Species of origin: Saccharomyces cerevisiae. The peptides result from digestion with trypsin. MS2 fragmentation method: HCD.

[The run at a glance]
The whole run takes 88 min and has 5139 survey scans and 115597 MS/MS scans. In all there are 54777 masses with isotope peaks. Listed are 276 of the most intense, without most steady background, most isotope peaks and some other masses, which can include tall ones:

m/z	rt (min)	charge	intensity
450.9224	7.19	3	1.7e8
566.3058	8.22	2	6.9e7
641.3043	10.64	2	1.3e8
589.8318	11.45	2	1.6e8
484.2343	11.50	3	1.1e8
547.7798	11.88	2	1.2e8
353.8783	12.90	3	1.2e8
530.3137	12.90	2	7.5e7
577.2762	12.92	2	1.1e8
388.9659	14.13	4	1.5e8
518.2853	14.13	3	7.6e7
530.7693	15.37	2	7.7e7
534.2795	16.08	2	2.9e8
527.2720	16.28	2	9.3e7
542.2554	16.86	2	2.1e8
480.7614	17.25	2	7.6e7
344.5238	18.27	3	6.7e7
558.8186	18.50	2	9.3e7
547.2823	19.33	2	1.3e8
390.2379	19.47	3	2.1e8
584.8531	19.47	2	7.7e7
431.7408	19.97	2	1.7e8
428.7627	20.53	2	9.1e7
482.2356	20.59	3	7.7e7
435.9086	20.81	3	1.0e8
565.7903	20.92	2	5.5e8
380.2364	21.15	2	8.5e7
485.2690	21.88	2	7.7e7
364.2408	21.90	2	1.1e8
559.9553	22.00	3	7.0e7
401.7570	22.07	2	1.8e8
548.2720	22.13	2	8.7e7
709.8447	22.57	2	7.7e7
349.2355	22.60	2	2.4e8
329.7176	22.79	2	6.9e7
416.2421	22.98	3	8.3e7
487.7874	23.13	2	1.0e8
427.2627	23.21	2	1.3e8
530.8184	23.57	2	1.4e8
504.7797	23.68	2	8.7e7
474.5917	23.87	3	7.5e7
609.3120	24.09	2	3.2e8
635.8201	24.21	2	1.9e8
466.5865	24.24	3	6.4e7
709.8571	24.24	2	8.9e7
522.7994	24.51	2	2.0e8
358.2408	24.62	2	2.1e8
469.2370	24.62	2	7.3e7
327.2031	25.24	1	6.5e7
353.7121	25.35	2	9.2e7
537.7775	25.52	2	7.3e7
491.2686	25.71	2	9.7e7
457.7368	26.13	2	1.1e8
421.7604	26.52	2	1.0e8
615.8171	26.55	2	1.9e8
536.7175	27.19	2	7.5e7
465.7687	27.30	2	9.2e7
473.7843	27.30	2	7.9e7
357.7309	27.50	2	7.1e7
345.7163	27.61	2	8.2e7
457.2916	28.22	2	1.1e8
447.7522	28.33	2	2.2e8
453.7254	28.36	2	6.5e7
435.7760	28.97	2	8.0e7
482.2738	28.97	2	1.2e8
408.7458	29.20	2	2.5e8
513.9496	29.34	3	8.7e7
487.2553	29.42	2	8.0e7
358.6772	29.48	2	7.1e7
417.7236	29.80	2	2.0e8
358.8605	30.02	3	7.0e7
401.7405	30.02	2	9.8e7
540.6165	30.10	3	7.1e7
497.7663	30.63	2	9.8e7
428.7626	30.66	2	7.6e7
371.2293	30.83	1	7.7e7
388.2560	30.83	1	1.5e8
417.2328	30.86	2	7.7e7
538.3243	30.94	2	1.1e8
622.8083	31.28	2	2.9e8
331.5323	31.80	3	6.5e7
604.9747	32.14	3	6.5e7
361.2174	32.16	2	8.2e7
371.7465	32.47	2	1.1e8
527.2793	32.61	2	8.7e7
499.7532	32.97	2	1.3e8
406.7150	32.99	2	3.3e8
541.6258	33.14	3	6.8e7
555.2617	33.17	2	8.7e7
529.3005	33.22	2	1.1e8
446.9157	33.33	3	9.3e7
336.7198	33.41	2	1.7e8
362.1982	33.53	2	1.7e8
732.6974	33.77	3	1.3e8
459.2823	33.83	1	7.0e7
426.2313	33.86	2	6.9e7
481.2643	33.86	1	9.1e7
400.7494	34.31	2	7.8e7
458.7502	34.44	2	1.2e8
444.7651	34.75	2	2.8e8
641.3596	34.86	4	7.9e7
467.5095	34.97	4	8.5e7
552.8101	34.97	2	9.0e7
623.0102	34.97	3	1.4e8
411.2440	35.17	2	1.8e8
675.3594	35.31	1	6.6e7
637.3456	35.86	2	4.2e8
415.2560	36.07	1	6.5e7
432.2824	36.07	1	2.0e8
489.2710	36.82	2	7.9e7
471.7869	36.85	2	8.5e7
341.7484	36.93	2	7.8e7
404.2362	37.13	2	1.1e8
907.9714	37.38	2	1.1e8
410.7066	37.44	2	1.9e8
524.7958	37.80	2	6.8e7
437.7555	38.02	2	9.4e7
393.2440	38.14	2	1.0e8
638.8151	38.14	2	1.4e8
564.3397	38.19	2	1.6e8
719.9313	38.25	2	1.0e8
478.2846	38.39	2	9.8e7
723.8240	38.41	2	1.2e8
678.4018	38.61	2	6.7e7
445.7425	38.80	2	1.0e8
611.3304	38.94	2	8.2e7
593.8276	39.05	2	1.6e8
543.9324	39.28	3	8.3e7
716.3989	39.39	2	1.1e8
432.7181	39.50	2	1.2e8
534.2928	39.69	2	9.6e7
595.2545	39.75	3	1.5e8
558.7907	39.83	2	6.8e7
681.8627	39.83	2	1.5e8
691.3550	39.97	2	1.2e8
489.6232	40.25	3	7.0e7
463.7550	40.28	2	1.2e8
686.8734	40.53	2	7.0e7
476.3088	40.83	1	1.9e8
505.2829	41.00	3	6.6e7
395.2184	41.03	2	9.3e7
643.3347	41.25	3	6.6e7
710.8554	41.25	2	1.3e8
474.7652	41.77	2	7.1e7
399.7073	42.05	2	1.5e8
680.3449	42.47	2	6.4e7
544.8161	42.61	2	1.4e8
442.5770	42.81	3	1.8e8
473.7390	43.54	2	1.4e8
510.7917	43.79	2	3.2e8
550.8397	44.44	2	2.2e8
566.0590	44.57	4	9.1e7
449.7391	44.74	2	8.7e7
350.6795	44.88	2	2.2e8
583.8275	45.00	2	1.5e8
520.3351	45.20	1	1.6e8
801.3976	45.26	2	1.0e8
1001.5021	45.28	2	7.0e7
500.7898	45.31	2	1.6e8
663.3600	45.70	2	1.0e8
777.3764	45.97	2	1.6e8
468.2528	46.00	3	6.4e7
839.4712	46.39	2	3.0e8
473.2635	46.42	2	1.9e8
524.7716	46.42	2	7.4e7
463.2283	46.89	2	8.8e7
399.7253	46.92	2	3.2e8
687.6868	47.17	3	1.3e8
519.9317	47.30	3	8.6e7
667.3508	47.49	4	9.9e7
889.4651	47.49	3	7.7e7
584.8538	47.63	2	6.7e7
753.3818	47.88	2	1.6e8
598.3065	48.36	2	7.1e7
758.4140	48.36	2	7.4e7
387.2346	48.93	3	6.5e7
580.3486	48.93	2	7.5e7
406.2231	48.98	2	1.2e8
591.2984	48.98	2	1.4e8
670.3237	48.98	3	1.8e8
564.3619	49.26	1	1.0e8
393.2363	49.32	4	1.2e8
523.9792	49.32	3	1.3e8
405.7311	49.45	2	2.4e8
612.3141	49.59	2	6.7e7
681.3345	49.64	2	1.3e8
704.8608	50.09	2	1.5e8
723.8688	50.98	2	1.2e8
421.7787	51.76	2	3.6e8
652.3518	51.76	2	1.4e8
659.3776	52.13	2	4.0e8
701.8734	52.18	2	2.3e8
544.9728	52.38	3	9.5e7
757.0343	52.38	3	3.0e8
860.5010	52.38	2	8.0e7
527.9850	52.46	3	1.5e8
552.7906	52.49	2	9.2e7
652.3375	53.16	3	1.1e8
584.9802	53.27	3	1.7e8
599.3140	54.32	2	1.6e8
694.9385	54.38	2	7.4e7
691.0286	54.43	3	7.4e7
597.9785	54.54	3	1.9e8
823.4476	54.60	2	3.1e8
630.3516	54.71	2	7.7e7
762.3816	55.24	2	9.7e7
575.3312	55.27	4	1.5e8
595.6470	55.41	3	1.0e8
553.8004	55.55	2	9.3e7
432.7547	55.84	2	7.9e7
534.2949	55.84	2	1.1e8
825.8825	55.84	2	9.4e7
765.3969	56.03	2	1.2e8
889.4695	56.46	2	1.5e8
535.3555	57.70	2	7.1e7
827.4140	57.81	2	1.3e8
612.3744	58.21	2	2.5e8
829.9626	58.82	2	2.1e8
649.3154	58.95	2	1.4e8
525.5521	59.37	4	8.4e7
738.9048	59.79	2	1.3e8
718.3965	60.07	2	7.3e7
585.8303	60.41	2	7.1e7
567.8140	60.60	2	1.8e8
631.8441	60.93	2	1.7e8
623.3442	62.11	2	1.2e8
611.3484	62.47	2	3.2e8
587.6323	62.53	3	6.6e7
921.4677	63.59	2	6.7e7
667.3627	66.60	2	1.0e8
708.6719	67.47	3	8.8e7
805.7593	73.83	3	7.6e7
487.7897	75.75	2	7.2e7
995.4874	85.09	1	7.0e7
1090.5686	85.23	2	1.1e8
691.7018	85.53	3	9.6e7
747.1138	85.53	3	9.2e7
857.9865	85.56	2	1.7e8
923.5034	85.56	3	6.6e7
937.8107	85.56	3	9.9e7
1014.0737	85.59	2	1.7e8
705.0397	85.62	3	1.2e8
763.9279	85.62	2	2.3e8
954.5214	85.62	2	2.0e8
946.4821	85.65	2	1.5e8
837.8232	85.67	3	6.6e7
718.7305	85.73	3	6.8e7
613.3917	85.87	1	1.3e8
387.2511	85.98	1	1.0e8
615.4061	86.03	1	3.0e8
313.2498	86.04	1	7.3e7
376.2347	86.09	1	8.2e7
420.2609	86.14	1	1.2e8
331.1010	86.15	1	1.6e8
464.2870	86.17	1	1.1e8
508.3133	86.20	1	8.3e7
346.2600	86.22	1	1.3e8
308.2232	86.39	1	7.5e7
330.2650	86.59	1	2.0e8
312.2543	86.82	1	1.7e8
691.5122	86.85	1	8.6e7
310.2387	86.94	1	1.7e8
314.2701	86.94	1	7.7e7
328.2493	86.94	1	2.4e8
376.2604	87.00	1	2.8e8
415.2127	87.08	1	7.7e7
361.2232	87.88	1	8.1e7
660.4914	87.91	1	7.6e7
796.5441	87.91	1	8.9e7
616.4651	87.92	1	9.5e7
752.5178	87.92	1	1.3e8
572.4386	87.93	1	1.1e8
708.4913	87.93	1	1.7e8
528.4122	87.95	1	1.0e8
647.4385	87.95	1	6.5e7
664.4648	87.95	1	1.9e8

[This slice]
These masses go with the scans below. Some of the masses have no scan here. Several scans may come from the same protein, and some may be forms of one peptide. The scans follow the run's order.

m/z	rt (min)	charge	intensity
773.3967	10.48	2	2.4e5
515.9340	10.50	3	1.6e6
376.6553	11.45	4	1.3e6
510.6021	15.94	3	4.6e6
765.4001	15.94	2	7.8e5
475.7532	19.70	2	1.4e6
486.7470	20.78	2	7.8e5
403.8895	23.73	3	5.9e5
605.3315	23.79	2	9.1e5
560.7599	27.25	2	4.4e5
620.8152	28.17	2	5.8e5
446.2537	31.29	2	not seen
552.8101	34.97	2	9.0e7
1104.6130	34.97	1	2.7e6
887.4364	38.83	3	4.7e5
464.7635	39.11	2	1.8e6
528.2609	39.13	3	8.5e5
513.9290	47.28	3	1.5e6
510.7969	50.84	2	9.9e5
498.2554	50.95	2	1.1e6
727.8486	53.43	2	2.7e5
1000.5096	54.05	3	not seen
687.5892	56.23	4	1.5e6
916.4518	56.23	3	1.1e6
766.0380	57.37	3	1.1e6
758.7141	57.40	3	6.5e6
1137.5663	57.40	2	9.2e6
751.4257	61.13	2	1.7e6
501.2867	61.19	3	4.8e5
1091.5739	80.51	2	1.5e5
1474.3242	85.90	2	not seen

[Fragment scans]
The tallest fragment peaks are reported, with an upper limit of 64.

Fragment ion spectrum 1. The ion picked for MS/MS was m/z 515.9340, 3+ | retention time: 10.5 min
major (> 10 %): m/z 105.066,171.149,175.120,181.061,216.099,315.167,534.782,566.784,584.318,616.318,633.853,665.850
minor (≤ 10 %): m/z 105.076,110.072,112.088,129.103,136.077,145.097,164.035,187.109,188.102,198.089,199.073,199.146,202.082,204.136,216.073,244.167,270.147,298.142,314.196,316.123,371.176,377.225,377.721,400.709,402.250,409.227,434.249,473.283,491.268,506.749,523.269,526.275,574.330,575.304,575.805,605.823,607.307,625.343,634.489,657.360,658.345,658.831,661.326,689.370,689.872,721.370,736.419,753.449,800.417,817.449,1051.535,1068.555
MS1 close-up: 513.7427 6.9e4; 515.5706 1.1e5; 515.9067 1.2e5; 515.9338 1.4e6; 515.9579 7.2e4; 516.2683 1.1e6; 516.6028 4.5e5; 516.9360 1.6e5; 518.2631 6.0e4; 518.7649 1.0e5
Potential peptides:
1. SQVVSNNPEM[Oxidation]IRR (99%)
Peak annotations:
175.120  y1
817.449  y6
409.227  y6(2+)
523.269  y8(2+)
566.784  y9(2+)
616.318  y10(2+)
665.850  y11(2+)
216.099  b2
315.167  b3
314.196  y2-NH3
800.417  y6-NH3
377.225  y6-CH4SO(2+)
400.709  y6-NH3(2+)
491.268  y8-CH4SO(2+)
1068.555  y9-CH4SO
534.782  y9-CH4SO(2+)
584.318  y10-CH4SO(2+)
607.307  y10-H2O(2+)
633.853  y11-CH4SO(2+)
721.370  y12-NH3(2+)
198.089  b2-H2O
199.073  b2-NH3
298.142  b3-NH3
188.102  a2
112.088  immonium R-NH3

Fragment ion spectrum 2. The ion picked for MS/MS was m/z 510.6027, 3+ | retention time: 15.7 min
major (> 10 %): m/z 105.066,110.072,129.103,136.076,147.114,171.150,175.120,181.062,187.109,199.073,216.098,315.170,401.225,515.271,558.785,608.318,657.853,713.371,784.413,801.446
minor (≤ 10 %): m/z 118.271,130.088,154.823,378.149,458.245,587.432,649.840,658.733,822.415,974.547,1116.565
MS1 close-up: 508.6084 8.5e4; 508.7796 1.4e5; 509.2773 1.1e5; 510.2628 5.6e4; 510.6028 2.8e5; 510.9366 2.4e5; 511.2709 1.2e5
Relative to scan 1, this peptide measures about 15.99 Da lighter. Shared peaks include scan 1's b2, b3 and y1. Moved by the same mass, divided by the ion's charge: that scan's y6 to 801.446, y6(2+) to 401.225, y8(2+) to 515.271, y9(2+) to 558.785, y10(2+) to 608.318.
Potential peptides:
1. SQVVSNNPEMIRR (99%)
Peak annotations:
175.120  y1
801.446  y6
401.225  y6(2+)
458.245  y7(2+)
515.271  y8(2+)
1116.565  y9
558.785  y9(2+)
608.318  y10(2+)
657.853  y11(2+)
216.098  b2
315.170  b3
784.413  y6-NH3
713.371  y12-NH3(2+)
199.073  b2-NH3
187.109  internal-VS

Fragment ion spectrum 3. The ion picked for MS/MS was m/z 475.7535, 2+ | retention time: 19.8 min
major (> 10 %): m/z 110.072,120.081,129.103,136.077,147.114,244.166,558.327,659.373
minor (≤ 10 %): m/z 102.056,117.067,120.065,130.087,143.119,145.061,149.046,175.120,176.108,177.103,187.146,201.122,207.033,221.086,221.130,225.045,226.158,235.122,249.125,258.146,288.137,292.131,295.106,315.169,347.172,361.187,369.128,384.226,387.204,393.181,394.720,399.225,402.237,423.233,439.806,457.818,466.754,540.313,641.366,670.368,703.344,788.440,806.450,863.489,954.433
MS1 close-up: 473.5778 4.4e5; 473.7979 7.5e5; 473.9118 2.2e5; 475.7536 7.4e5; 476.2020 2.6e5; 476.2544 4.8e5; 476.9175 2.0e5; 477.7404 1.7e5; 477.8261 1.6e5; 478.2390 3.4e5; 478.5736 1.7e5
Potential peptides:
1. SGFTGVGTPK (99%)
Peak annotations:
147.114  y1
244.166  y2
402.237  y4
558.327  y6
659.373  y7
806.450  y8
145.061  b2
292.131  b3
393.181  b4
129.103  y1-H2O
130.087  y1-NH3
226.158  y2-H2O
384.226  y4-H2O
540.313  y6-H2O
641.366  y7-H2O
788.440  y8-H2O
394.720  y8-H2O(2+)
423.233  y9-H2O(2+)
117.067  a2
221.130  internal-FT-CO
249.125  internal-FT
258.146  internal-TGV
315.169  internal-TGVG
120.081  immonium F

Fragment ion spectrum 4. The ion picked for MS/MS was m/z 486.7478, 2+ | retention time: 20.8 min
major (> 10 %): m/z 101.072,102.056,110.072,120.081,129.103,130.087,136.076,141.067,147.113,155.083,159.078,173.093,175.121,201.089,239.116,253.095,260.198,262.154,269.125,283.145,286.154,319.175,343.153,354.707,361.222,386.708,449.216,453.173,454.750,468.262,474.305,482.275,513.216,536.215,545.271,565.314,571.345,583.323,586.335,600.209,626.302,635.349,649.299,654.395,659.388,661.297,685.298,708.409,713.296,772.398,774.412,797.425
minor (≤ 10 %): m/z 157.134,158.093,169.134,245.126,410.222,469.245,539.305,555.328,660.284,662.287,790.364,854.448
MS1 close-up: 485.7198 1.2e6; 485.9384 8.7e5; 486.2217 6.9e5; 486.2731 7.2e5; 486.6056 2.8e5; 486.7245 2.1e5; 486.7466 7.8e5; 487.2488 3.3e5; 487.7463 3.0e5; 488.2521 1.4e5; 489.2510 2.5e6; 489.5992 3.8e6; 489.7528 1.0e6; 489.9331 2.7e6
Potential peptides:
1. AEHDM[Oxidation]IIK (99%)
Peak annotations:
147.113  y1
260.198  y2
635.349  y5
772.398  y6
386.708  y6(2+)
201.089  b2
453.173  b4
600.209  b5
713.296  b6
129.103  y1-H2O
130.087  y1-NH3
571.345  y5-CH4SO
708.409  y6-CH4SO
354.707  y6-CH4SO(2+)
536.215  b5-CH4SO
649.299  b6-CH4SO
173.093  a2
685.298  a6
454.750  prec-CH4SO(2+)
513.216  internal-HDM[Oxidation]I
102.056  immonium E
110.072  immonium H

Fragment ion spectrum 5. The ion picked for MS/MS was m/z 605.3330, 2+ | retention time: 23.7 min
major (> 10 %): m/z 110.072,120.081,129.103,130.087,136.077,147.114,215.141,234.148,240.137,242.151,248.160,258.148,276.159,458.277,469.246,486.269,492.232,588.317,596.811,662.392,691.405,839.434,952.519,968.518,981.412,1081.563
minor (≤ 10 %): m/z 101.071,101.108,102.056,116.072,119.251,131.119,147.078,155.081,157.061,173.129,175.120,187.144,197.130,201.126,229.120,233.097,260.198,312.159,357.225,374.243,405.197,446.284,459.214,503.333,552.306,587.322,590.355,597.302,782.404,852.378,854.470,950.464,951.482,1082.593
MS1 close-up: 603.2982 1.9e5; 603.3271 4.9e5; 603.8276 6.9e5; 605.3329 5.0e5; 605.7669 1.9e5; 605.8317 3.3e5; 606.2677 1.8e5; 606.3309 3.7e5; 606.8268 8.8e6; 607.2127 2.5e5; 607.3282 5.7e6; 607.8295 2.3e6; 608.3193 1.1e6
Potential peptides:
1. KELGSSSFNLK (99%)
Peak annotations:
147.114  y1
260.198  y2
374.243  y3
782.404  y7
839.434  y8
952.519  y9
1081.563  y10
258.148  b2
950.464  b9
129.103  y1-H2O
130.087  y1-NH3
240.137  b2-H2O
101.108  a1
596.811  prec-NH3(2+)
102.056  immonium E
120.081  immonium F

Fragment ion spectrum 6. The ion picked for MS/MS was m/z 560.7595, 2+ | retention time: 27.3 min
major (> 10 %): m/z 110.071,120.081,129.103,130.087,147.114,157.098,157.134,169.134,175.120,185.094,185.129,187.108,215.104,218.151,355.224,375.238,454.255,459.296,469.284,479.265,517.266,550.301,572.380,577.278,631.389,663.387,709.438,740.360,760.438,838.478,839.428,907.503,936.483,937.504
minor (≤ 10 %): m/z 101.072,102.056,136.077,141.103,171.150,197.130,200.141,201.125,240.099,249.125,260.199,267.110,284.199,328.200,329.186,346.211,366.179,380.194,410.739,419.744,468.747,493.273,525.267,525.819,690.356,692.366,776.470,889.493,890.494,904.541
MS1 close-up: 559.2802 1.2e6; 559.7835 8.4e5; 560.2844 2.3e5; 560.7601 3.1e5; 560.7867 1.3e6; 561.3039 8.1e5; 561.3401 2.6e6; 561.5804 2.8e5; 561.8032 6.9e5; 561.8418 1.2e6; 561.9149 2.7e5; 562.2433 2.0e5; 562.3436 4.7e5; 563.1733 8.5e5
Potential peptides:
1. [Acetyl]-MEQINSNSR (90%)
Peak annotations:
175.120  y1
577.278  y5
690.356  y6
101.072  immonium Q
102.056  immonium E

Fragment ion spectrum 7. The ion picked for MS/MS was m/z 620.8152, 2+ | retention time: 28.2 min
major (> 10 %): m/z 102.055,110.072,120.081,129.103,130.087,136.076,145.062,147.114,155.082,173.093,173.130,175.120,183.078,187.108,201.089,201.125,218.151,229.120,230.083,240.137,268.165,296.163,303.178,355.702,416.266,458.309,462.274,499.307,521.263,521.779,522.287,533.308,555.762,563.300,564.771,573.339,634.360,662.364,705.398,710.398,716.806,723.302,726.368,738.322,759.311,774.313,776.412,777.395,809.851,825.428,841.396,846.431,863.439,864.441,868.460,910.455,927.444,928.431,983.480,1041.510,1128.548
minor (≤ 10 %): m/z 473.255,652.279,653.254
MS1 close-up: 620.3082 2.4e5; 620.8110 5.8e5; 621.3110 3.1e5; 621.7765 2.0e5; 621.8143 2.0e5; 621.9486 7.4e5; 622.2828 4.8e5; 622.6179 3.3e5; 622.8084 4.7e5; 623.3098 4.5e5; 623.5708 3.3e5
Potential peptides:
1. GSLDYATATSVR (99%)
Peak annotations:
175.120  y1
462.274  y4
533.308  y5
634.360  y6
705.398  y7
868.460  y8
983.480  y9
145.062  b2
240.137  b3-H2O
136.076  immonium Y

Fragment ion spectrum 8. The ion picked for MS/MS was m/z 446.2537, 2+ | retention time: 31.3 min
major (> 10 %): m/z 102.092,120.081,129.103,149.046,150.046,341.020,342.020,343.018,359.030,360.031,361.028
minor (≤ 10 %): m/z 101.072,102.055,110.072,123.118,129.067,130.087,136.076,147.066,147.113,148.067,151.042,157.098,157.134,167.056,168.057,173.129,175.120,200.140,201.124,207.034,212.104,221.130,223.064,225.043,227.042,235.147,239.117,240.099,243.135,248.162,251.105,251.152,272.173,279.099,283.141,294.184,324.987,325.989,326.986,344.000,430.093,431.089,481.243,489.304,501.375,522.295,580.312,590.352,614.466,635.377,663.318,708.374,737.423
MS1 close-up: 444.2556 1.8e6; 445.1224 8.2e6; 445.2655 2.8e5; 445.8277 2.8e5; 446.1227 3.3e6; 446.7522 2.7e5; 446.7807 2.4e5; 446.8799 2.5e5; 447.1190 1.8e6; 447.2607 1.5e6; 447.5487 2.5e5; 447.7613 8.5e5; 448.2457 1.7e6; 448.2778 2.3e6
Potential peptides:
1. QQLEVFK (90%)
Peak annotations:
147.113  y1
294.184  y2
522.295  y4
635.377  y5
129.103  y1-H2O
130.087  y1-NH3
239.117  b2-H2O
240.099  b2-NH3
481.243  b4-H2O
580.312  b5-H2O
101.072  a1
102.055  immonium E
120.081  immonium F

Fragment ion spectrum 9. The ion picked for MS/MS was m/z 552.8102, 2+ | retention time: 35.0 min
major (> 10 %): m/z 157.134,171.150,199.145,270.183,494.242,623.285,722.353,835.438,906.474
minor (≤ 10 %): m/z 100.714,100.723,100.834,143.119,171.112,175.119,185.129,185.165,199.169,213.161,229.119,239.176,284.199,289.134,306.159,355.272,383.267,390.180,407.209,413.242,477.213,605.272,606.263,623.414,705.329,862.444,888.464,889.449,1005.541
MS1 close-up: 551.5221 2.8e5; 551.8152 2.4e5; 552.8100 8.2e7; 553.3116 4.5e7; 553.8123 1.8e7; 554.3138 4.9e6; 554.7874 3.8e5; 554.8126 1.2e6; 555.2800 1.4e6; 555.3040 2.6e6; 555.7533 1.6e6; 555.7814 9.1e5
Potential peptides:
1. VVAIVESTMR (99%)
Peak annotations:
175.119  y1
306.159  y2
407.209  y3
494.242  y4
623.285  y5
722.353  y6
835.438  y7
906.474  y8
1005.541  y9
199.145  b2
270.183  b3
383.267  b4
289.134  y2-NH3
390.180  y3-NH3
477.213  y4-NH3
605.272  y5-H2O
606.263  y5-NH3
705.329  y6-NH3
888.464  y8-H2O
889.449  y8-NH3
171.150  a2
355.272  a4
143.119  internal-VA-CO
157.134  internal-AI-CO
171.112  internal-VA
185.129  internal-AI
185.165  internal-IV-CO
213.161  internal-IV
229.119  internal-VE
284.199  internal-VAI
413.242  internal-AIVE

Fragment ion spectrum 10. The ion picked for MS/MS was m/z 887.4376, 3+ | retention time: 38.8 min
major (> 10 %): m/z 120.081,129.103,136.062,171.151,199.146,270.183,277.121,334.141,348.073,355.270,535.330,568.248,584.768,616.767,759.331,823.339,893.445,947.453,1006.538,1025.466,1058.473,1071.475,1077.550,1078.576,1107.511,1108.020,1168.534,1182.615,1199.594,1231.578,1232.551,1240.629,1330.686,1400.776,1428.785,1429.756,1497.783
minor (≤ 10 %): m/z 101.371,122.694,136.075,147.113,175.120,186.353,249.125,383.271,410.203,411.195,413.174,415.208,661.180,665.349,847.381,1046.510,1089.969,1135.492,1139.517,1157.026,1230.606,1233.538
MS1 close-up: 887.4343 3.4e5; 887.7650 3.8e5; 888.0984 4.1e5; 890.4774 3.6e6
Against scan 9, this peptide measures about 1555.69 Da heavier. The peaks in common include scan 9's b2, b3, b4 and y1.
Potential peptides:
1. VVAIVESTMRDQVPPNTPSDDM[Oxidation]SR (90%)
Peak annotations:
175.120  y1
823.339  y7
1135.492  y10
568.248  y10(2+)
1232.551  y11
616.767  y11(2+)
1025.466  y18(2+)
1089.969  y19(2+)
1139.517  y20(2+)
1231.578  y22(2+)
199.146  b2
270.183  b3
383.271  b4
665.349  b12(2+)
1428.785  b13
759.331  y7-CH4SO
1071.475  y10-CH4SO
1168.534  y11-CH4SO
584.768  y11-CH4SO(2+)
1107.511  y20-CH4SO(2+)
171.151  a2
355.270  a4
1400.776  a13
410.203  internal-PPNT
1108.020  y20-CH4SO(2+) iso1

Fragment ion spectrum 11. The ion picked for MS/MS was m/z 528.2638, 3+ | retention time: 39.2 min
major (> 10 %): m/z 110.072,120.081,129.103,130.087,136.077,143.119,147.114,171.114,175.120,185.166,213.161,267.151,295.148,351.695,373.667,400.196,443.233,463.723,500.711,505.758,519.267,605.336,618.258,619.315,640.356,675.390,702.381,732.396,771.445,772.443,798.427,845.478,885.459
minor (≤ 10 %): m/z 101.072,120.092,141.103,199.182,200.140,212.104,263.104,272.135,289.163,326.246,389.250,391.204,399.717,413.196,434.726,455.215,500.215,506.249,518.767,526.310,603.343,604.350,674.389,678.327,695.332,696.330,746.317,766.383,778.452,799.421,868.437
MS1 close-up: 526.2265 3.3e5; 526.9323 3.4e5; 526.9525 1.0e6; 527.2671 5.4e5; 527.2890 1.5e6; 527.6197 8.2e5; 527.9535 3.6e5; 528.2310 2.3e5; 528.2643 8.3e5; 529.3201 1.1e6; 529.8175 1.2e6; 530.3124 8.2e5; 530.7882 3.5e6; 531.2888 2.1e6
Potential peptides:
1. KDLFDFDPNDKTK (90%)
Peak annotations:
147.114  y1
605.336  y5
702.381  y6
351.695  y6(2+)
619.315  b5
766.383  b6
129.103  y1-H2O
130.087  y1-NH3
120.081  immonium F

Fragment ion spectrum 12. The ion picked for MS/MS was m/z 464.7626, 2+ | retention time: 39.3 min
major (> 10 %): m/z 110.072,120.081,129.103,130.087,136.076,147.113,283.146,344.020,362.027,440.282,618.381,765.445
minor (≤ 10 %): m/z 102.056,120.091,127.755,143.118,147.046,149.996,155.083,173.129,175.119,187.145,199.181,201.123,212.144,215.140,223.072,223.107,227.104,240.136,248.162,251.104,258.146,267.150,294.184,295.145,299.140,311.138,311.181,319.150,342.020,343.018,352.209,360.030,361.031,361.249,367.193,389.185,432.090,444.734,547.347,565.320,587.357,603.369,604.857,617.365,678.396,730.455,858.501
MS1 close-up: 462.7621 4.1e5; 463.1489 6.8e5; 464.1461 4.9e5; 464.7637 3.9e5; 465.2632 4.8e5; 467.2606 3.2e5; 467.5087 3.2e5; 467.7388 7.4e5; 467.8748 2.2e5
Potential peptides:
1. YFASVLTK (99%)
Peak annotations:
147.113  y1
248.162  y2
361.249  y3
547.347  y5
618.381  y6
765.445  y7
311.138  b2
129.103  y1-H2O
130.087  y1-NH3
283.146  a2
187.145  internal-LT-CO
215.140  internal-LT
240.136  internal-ASV-H2O
258.146  internal-ASV
120.081  immonium F
136.076  immonium Y

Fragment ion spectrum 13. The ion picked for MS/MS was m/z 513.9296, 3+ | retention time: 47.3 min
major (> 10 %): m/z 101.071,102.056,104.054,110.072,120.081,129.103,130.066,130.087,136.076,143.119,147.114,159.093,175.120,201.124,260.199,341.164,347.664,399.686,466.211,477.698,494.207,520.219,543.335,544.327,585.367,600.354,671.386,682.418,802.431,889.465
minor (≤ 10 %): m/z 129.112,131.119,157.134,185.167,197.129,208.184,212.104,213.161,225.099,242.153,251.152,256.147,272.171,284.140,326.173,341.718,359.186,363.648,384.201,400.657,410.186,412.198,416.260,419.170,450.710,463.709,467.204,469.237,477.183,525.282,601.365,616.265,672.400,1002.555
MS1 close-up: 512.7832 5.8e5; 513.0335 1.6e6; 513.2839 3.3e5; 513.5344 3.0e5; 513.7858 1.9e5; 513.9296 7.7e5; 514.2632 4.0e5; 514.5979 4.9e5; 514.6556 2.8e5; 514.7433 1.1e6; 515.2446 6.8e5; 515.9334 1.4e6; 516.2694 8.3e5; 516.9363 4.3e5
Potential peptides: none found

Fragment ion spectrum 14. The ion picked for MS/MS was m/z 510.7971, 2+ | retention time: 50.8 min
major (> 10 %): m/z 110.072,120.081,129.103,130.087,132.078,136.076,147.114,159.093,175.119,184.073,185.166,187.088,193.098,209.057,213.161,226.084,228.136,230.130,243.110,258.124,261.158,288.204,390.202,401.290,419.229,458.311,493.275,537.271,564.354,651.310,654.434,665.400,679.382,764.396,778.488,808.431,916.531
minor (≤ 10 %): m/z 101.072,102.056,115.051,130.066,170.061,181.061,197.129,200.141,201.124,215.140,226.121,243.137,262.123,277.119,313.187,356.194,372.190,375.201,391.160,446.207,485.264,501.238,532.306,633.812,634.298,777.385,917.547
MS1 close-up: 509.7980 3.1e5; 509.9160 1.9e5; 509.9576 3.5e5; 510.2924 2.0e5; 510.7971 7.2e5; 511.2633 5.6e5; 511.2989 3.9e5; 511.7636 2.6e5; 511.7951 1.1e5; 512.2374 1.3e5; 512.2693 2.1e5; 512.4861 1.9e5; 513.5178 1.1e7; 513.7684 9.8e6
Potential peptides:
1. NQLTYLLR (99%)
Peak annotations:
175.119  y1
288.204  y2
401.290  y3
564.354  y4
665.400  y5
778.488  y6
243.110  b2
356.194  b3
226.084  b2-NH3
101.072  immonium Q
136.076  immonium Y
Probable second peptide in the scan: AWLNFENK (2+, m/z 511.26): y1 147.114, b2 258.124, y2 261.158, y3 390.202, y4 537.271, y5 651.310, y6 764.396

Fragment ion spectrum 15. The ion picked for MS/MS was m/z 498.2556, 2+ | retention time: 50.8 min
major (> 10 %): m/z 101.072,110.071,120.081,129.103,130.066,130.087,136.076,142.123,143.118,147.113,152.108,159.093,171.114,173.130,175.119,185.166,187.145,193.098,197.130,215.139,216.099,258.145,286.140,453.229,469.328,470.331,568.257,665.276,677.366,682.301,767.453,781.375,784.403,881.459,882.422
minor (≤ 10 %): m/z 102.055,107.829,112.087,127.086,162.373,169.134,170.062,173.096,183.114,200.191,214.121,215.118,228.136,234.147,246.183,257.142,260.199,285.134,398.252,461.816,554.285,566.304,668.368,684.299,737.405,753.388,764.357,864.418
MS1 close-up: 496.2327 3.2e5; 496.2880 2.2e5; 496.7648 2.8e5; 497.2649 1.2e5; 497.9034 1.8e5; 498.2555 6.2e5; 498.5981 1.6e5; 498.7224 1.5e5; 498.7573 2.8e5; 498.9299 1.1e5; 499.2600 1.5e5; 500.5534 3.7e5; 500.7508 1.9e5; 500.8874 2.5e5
Potential peptides:
1. LTVNDFMR (99%)
Peak annotations:
175.119  y1
453.229  y3
568.257  y4
682.301  y5
781.375  y6
882.422  y7
215.139  b2
665.276  y5-NH3
197.130  b2-H2O
187.145  a2
214.121  internal-VN
112.087  immonium R-NH3
120.081  immonium F

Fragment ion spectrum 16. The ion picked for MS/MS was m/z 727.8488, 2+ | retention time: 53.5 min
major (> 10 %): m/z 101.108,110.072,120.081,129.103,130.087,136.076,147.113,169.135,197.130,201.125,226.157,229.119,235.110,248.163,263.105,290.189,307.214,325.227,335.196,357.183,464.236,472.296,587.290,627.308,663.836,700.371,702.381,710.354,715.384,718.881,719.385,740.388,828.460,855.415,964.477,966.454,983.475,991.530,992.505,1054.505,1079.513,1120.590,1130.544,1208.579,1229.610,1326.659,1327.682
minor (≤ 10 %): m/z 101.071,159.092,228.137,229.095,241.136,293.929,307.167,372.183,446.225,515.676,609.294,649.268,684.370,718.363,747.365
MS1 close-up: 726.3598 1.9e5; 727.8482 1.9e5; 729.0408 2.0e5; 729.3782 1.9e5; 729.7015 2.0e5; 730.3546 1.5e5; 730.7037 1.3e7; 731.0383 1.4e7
Potential peptides:
1. DLFDFDPNDKTK (99%)
Peak annotations:
147.113  y1
248.163  y2
702.381  y6
964.477  y8
1079.513  y9
229.119  b2
129.103  y1-H2O
130.087  y1-NH3
684.370  y6-H2O
201.125  a2
101.108  immonium K
120.081  immonium F

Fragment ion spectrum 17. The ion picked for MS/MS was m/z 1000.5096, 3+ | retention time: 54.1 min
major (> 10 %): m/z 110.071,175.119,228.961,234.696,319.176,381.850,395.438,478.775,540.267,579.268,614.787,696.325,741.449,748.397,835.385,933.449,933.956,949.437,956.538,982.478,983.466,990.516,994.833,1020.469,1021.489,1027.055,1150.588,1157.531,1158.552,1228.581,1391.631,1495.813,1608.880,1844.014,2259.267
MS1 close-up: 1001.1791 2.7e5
Potential peptides:
1. RLGVIAMNTPVEVDIYAHANSTNVN[Deamidated]GSR (85%)
2. anything else (15%)
Peak annotations:
175.119  y1
319.176  y3
835.385  y8
949.437  y9
1020.469  y10
1157.531  y11
579.268  y11(2+)
1228.581  y12
614.787  y12(2+)
1391.631  y13
696.325  y13(2+)
741.449  b7
956.538  b9
478.775  b9(2+)
1495.813  b14
748.397  b14(2+)
1608.880  b15
990.516  b18(2+)
994.833  prec-NH3(3+)
540.267  internal-PVEVD
110.071  immonium H

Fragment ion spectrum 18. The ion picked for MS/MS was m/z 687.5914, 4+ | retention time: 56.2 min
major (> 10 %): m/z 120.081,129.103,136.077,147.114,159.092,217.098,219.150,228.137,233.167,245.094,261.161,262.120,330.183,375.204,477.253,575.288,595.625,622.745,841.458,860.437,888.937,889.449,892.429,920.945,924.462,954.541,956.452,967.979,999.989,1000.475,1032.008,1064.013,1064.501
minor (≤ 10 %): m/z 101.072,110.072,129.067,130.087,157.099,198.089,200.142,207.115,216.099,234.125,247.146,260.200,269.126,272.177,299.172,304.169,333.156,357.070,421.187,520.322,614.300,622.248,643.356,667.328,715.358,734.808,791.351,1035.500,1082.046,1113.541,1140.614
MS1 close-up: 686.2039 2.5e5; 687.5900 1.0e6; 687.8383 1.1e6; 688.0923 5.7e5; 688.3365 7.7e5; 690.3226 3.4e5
Potential peptides:
1. FNLFVGASAGPEENRWAEHDM[Oxidation]IIK (99%)
Peak annotations:
147.114  y1
260.200  y2
520.322  y4
892.429  y14(2+)
920.945  y15(2+)
614.300  y15(3+)
956.452  y16(2+)
999.989  y17(2+)
1035.500  y18(2+)
1064.013  y19(2+)
1113.541  y20(2+)
262.120  b2
375.204  b3
129.103  y1-H2O
130.087  y1-NH3
860.437  y14-CH4SO(2+)
924.462  y16-CH4SO(2+)
967.979  y17-CH4SO(2+)
1032.008  y19-CH4SO(2+)
245.094  b2-NH3
889.449  b9-H2O
234.125  a2
101.072  internal-GA-CO
129.067  internal-GA
157.099  internal-VG
198.089  internal-GAS-H2O
200.142  internal-NL-CO
216.099  internal-GAS
219.150  internal-FV-CO
228.137  internal-NL
233.167  internal-LF-CO
247.146  internal-FV
261.161  internal-LF
304.169  internal-FVG
110.072  immonium H
120.081  immonium F
159.092  immonium W

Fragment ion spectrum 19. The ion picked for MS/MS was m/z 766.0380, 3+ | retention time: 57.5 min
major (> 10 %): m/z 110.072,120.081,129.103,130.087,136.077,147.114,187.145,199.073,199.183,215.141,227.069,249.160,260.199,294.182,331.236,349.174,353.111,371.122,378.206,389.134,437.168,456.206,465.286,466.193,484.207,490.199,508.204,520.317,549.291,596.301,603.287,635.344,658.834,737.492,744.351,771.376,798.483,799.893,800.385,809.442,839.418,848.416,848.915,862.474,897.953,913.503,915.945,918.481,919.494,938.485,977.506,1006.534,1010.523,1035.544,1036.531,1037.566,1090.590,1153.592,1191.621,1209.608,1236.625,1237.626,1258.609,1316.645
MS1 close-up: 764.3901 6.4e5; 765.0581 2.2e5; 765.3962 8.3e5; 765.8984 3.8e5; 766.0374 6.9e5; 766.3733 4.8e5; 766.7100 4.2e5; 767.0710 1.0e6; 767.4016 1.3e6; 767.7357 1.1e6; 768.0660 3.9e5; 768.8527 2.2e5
Potential peptides: unknown

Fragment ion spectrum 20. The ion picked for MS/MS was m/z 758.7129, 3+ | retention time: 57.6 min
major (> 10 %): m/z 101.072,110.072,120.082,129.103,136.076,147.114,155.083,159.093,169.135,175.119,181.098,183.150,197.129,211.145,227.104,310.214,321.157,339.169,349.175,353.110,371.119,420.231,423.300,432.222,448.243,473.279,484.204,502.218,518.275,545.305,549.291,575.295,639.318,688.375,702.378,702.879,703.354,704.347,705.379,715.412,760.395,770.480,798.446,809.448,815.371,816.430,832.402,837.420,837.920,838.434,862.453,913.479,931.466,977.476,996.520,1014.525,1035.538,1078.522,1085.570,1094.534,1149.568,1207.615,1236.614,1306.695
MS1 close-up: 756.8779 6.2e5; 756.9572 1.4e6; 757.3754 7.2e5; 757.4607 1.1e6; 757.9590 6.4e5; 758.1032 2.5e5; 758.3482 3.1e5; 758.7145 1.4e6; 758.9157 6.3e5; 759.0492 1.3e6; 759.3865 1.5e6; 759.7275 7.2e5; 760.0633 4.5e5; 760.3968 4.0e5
Potential peptides:
1. EDGSIVPGPSVGGSPEFITVSDK (90%)
Peak annotations:
147.114  y1
349.175  y3
448.243  y4
549.291  y5
809.448  y7
1035.538  y9
518.275  y9(2+)
1236.614  y12
760.395  y15(2+)
837.420  y17(2+)
502.218  b5
129.103  y1-H2O
703.354  y14-NH3(2+)
371.119  b4-H2O
484.204  b5-H2O
339.169  internal-PGPS
120.082  immonium F
837.920  y17(2+) iso1
Probable second peptide in the scan: IPVLYVQEGNWAK (2+, m/z 758.92): b2 211.145, b3 310.214, b4 423.300, y5 575.295, y7 832.402, y8 931.466, y9 1094.534, y10 1207.615, y11 1306.695

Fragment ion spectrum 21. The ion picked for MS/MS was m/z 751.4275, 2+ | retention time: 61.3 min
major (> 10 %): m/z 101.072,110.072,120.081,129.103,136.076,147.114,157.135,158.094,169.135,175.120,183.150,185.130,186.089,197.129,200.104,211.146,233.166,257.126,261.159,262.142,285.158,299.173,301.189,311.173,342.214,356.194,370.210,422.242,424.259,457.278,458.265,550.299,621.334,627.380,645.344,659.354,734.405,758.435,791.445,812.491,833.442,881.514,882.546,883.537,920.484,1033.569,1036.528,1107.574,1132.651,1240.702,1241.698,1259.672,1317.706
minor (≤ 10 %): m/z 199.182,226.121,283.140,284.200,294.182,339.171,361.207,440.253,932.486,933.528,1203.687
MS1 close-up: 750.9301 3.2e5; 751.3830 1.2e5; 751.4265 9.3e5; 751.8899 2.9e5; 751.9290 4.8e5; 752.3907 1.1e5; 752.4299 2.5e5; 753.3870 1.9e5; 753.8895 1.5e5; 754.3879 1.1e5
Potential peptides:
1. IANAVIEGLAGAQFK (99%)
Peak annotations:
147.114  y1
294.182  y2
422.242  y3
550.299  y5
621.334  y6
791.445  y8
920.484  y9
1033.569  y10
1132.651  y11
1203.687  y12
1317.706  y13
659.354  y13(2+)
185.130  b2
299.173  b3
370.210  b4
881.514  b9
129.103  y1-H2O
157.135  a2
342.214  a4
200.104  internal-AGA
257.126  internal-ANA
284.200  internal-AVI
285.158  internal-NAV
356.194  internal-ANAV
101.072  immonium Q
120.081  immonium F

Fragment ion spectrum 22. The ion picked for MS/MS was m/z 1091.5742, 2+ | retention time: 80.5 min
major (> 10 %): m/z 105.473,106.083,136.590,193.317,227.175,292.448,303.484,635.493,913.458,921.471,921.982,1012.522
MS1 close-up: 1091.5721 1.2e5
Potential peptides:
1. ILNPNYLNDLVHQMELQK (60%)
2. anything else (40%)
Peak annotations:
913.458  y7
1012.522  y8
921.471  y15(2+)
227.175  b2

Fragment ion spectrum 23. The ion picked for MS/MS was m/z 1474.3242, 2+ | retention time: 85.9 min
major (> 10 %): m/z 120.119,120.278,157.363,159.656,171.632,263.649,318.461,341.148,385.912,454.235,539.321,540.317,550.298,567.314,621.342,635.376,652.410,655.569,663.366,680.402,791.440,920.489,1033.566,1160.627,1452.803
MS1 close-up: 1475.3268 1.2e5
Relative to scan 21, the neutral mass is about 1445.79 Da heavier. Recurring here: that scan's y5, y6, y8, y9 and y10.
Potential peptides:
1. LPENLLPLQSGIGNIANAVIEGLAGAQFK (90%)
Peak annotations:
550.298  y5
621.342  y6
791.440  y8
920.489  y9
1033.566  y10
454.235  b4
567.314  b5
680.402  b6
663.366  b6-NH3
539.321  a5
341.148  internal-PEN

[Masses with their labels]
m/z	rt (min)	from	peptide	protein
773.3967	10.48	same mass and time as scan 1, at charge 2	SQVVSNNPEM[Oxidation]IRR	ACH1
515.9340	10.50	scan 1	SQVVSNNPEM[Oxidation]IRR	ACH1
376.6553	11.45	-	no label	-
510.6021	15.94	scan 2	SQVVSNNPEMIRR	ACH1
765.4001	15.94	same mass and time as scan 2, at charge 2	SQVVSNNPEMIRR	ACH1
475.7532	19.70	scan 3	SGFTGVGTPK	ACH1
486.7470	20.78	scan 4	AEHDM[Oxidation]IIK	ACH1
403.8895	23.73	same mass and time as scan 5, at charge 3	KELGSSSFNLK	AGC1
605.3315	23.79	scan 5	KELGSSSFNLK	AGC1
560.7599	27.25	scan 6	[Acetyl]-MEQINSNSR	AGC1
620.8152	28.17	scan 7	GSLDYATATSVR	ACH1
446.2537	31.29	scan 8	QQLEVFK	AGC1
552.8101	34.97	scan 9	VVAIVESTMR	ACH1
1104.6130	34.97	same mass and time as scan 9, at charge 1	VVAIVESTMR	ACH1
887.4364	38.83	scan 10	VVAIVESTMRDQVPPNTPSDDM[Oxidation]SR	ACH1
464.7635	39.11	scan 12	YFASVLTK	AGC1
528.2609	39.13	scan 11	KDLFDFDPNDKTK	AGC1
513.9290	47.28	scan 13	no label	-
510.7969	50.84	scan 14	NQLTYLLR	AGC1
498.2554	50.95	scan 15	LTVNDFMR	AGC1
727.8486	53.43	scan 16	DLFDFDPNDKTK	AGC1
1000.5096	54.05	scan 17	RLGVIAMNTPVEVDIYAHANSTNVN[Deamidated]GSR	ACH1
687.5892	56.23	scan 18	FNLFVGASAGPEENRWAEHDM[Oxidation]IIK	ACH1
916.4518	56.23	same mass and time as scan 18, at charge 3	FNLFVGASAGPEENRWAEHDM[Oxidation]IIK	ACH1
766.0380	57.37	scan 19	no label	-
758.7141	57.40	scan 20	EDGSIVPGPSVGGSPEFITVSDK	ACH1
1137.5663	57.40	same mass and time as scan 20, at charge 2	EDGSIVPGPSVGGSPEFITVSDK	ACH1
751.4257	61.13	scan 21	IANAVIEGLAGAQFK	ACH1
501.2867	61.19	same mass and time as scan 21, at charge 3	IANAVIEGLAGAQFK	ACH1
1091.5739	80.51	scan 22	ILNPNYLNDLVHQMELQK (uncertain)	AGC1, if the peptide is right
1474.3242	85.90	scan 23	LPENLLPLQSGIGNIANAVIEGLAGAQFK	ACH1

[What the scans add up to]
- Scans 1, 2, 3, 4, 7, 9, 10, 17, 18, 20, 21 and 23: 11 peptides of Acetyl-CoA hydrolase (ACH1, P32316). These scans cover residues 39-48, 69-92, 152-174, 225-248, 267-295, 315-326 and 350-389 of its 526 residues.
- Scans 5, 6, 8, 11, 12, 14, 15 and 16: 8 peptides of Mitochondrial aspartate-glutamate transporter AGC1 (AGC1, Q12482). These scans cover residues 1-9, 13-27, 156-166, 278-285, 605-612 and 709-721 of its 902 residues. Scan 22 may belong here too.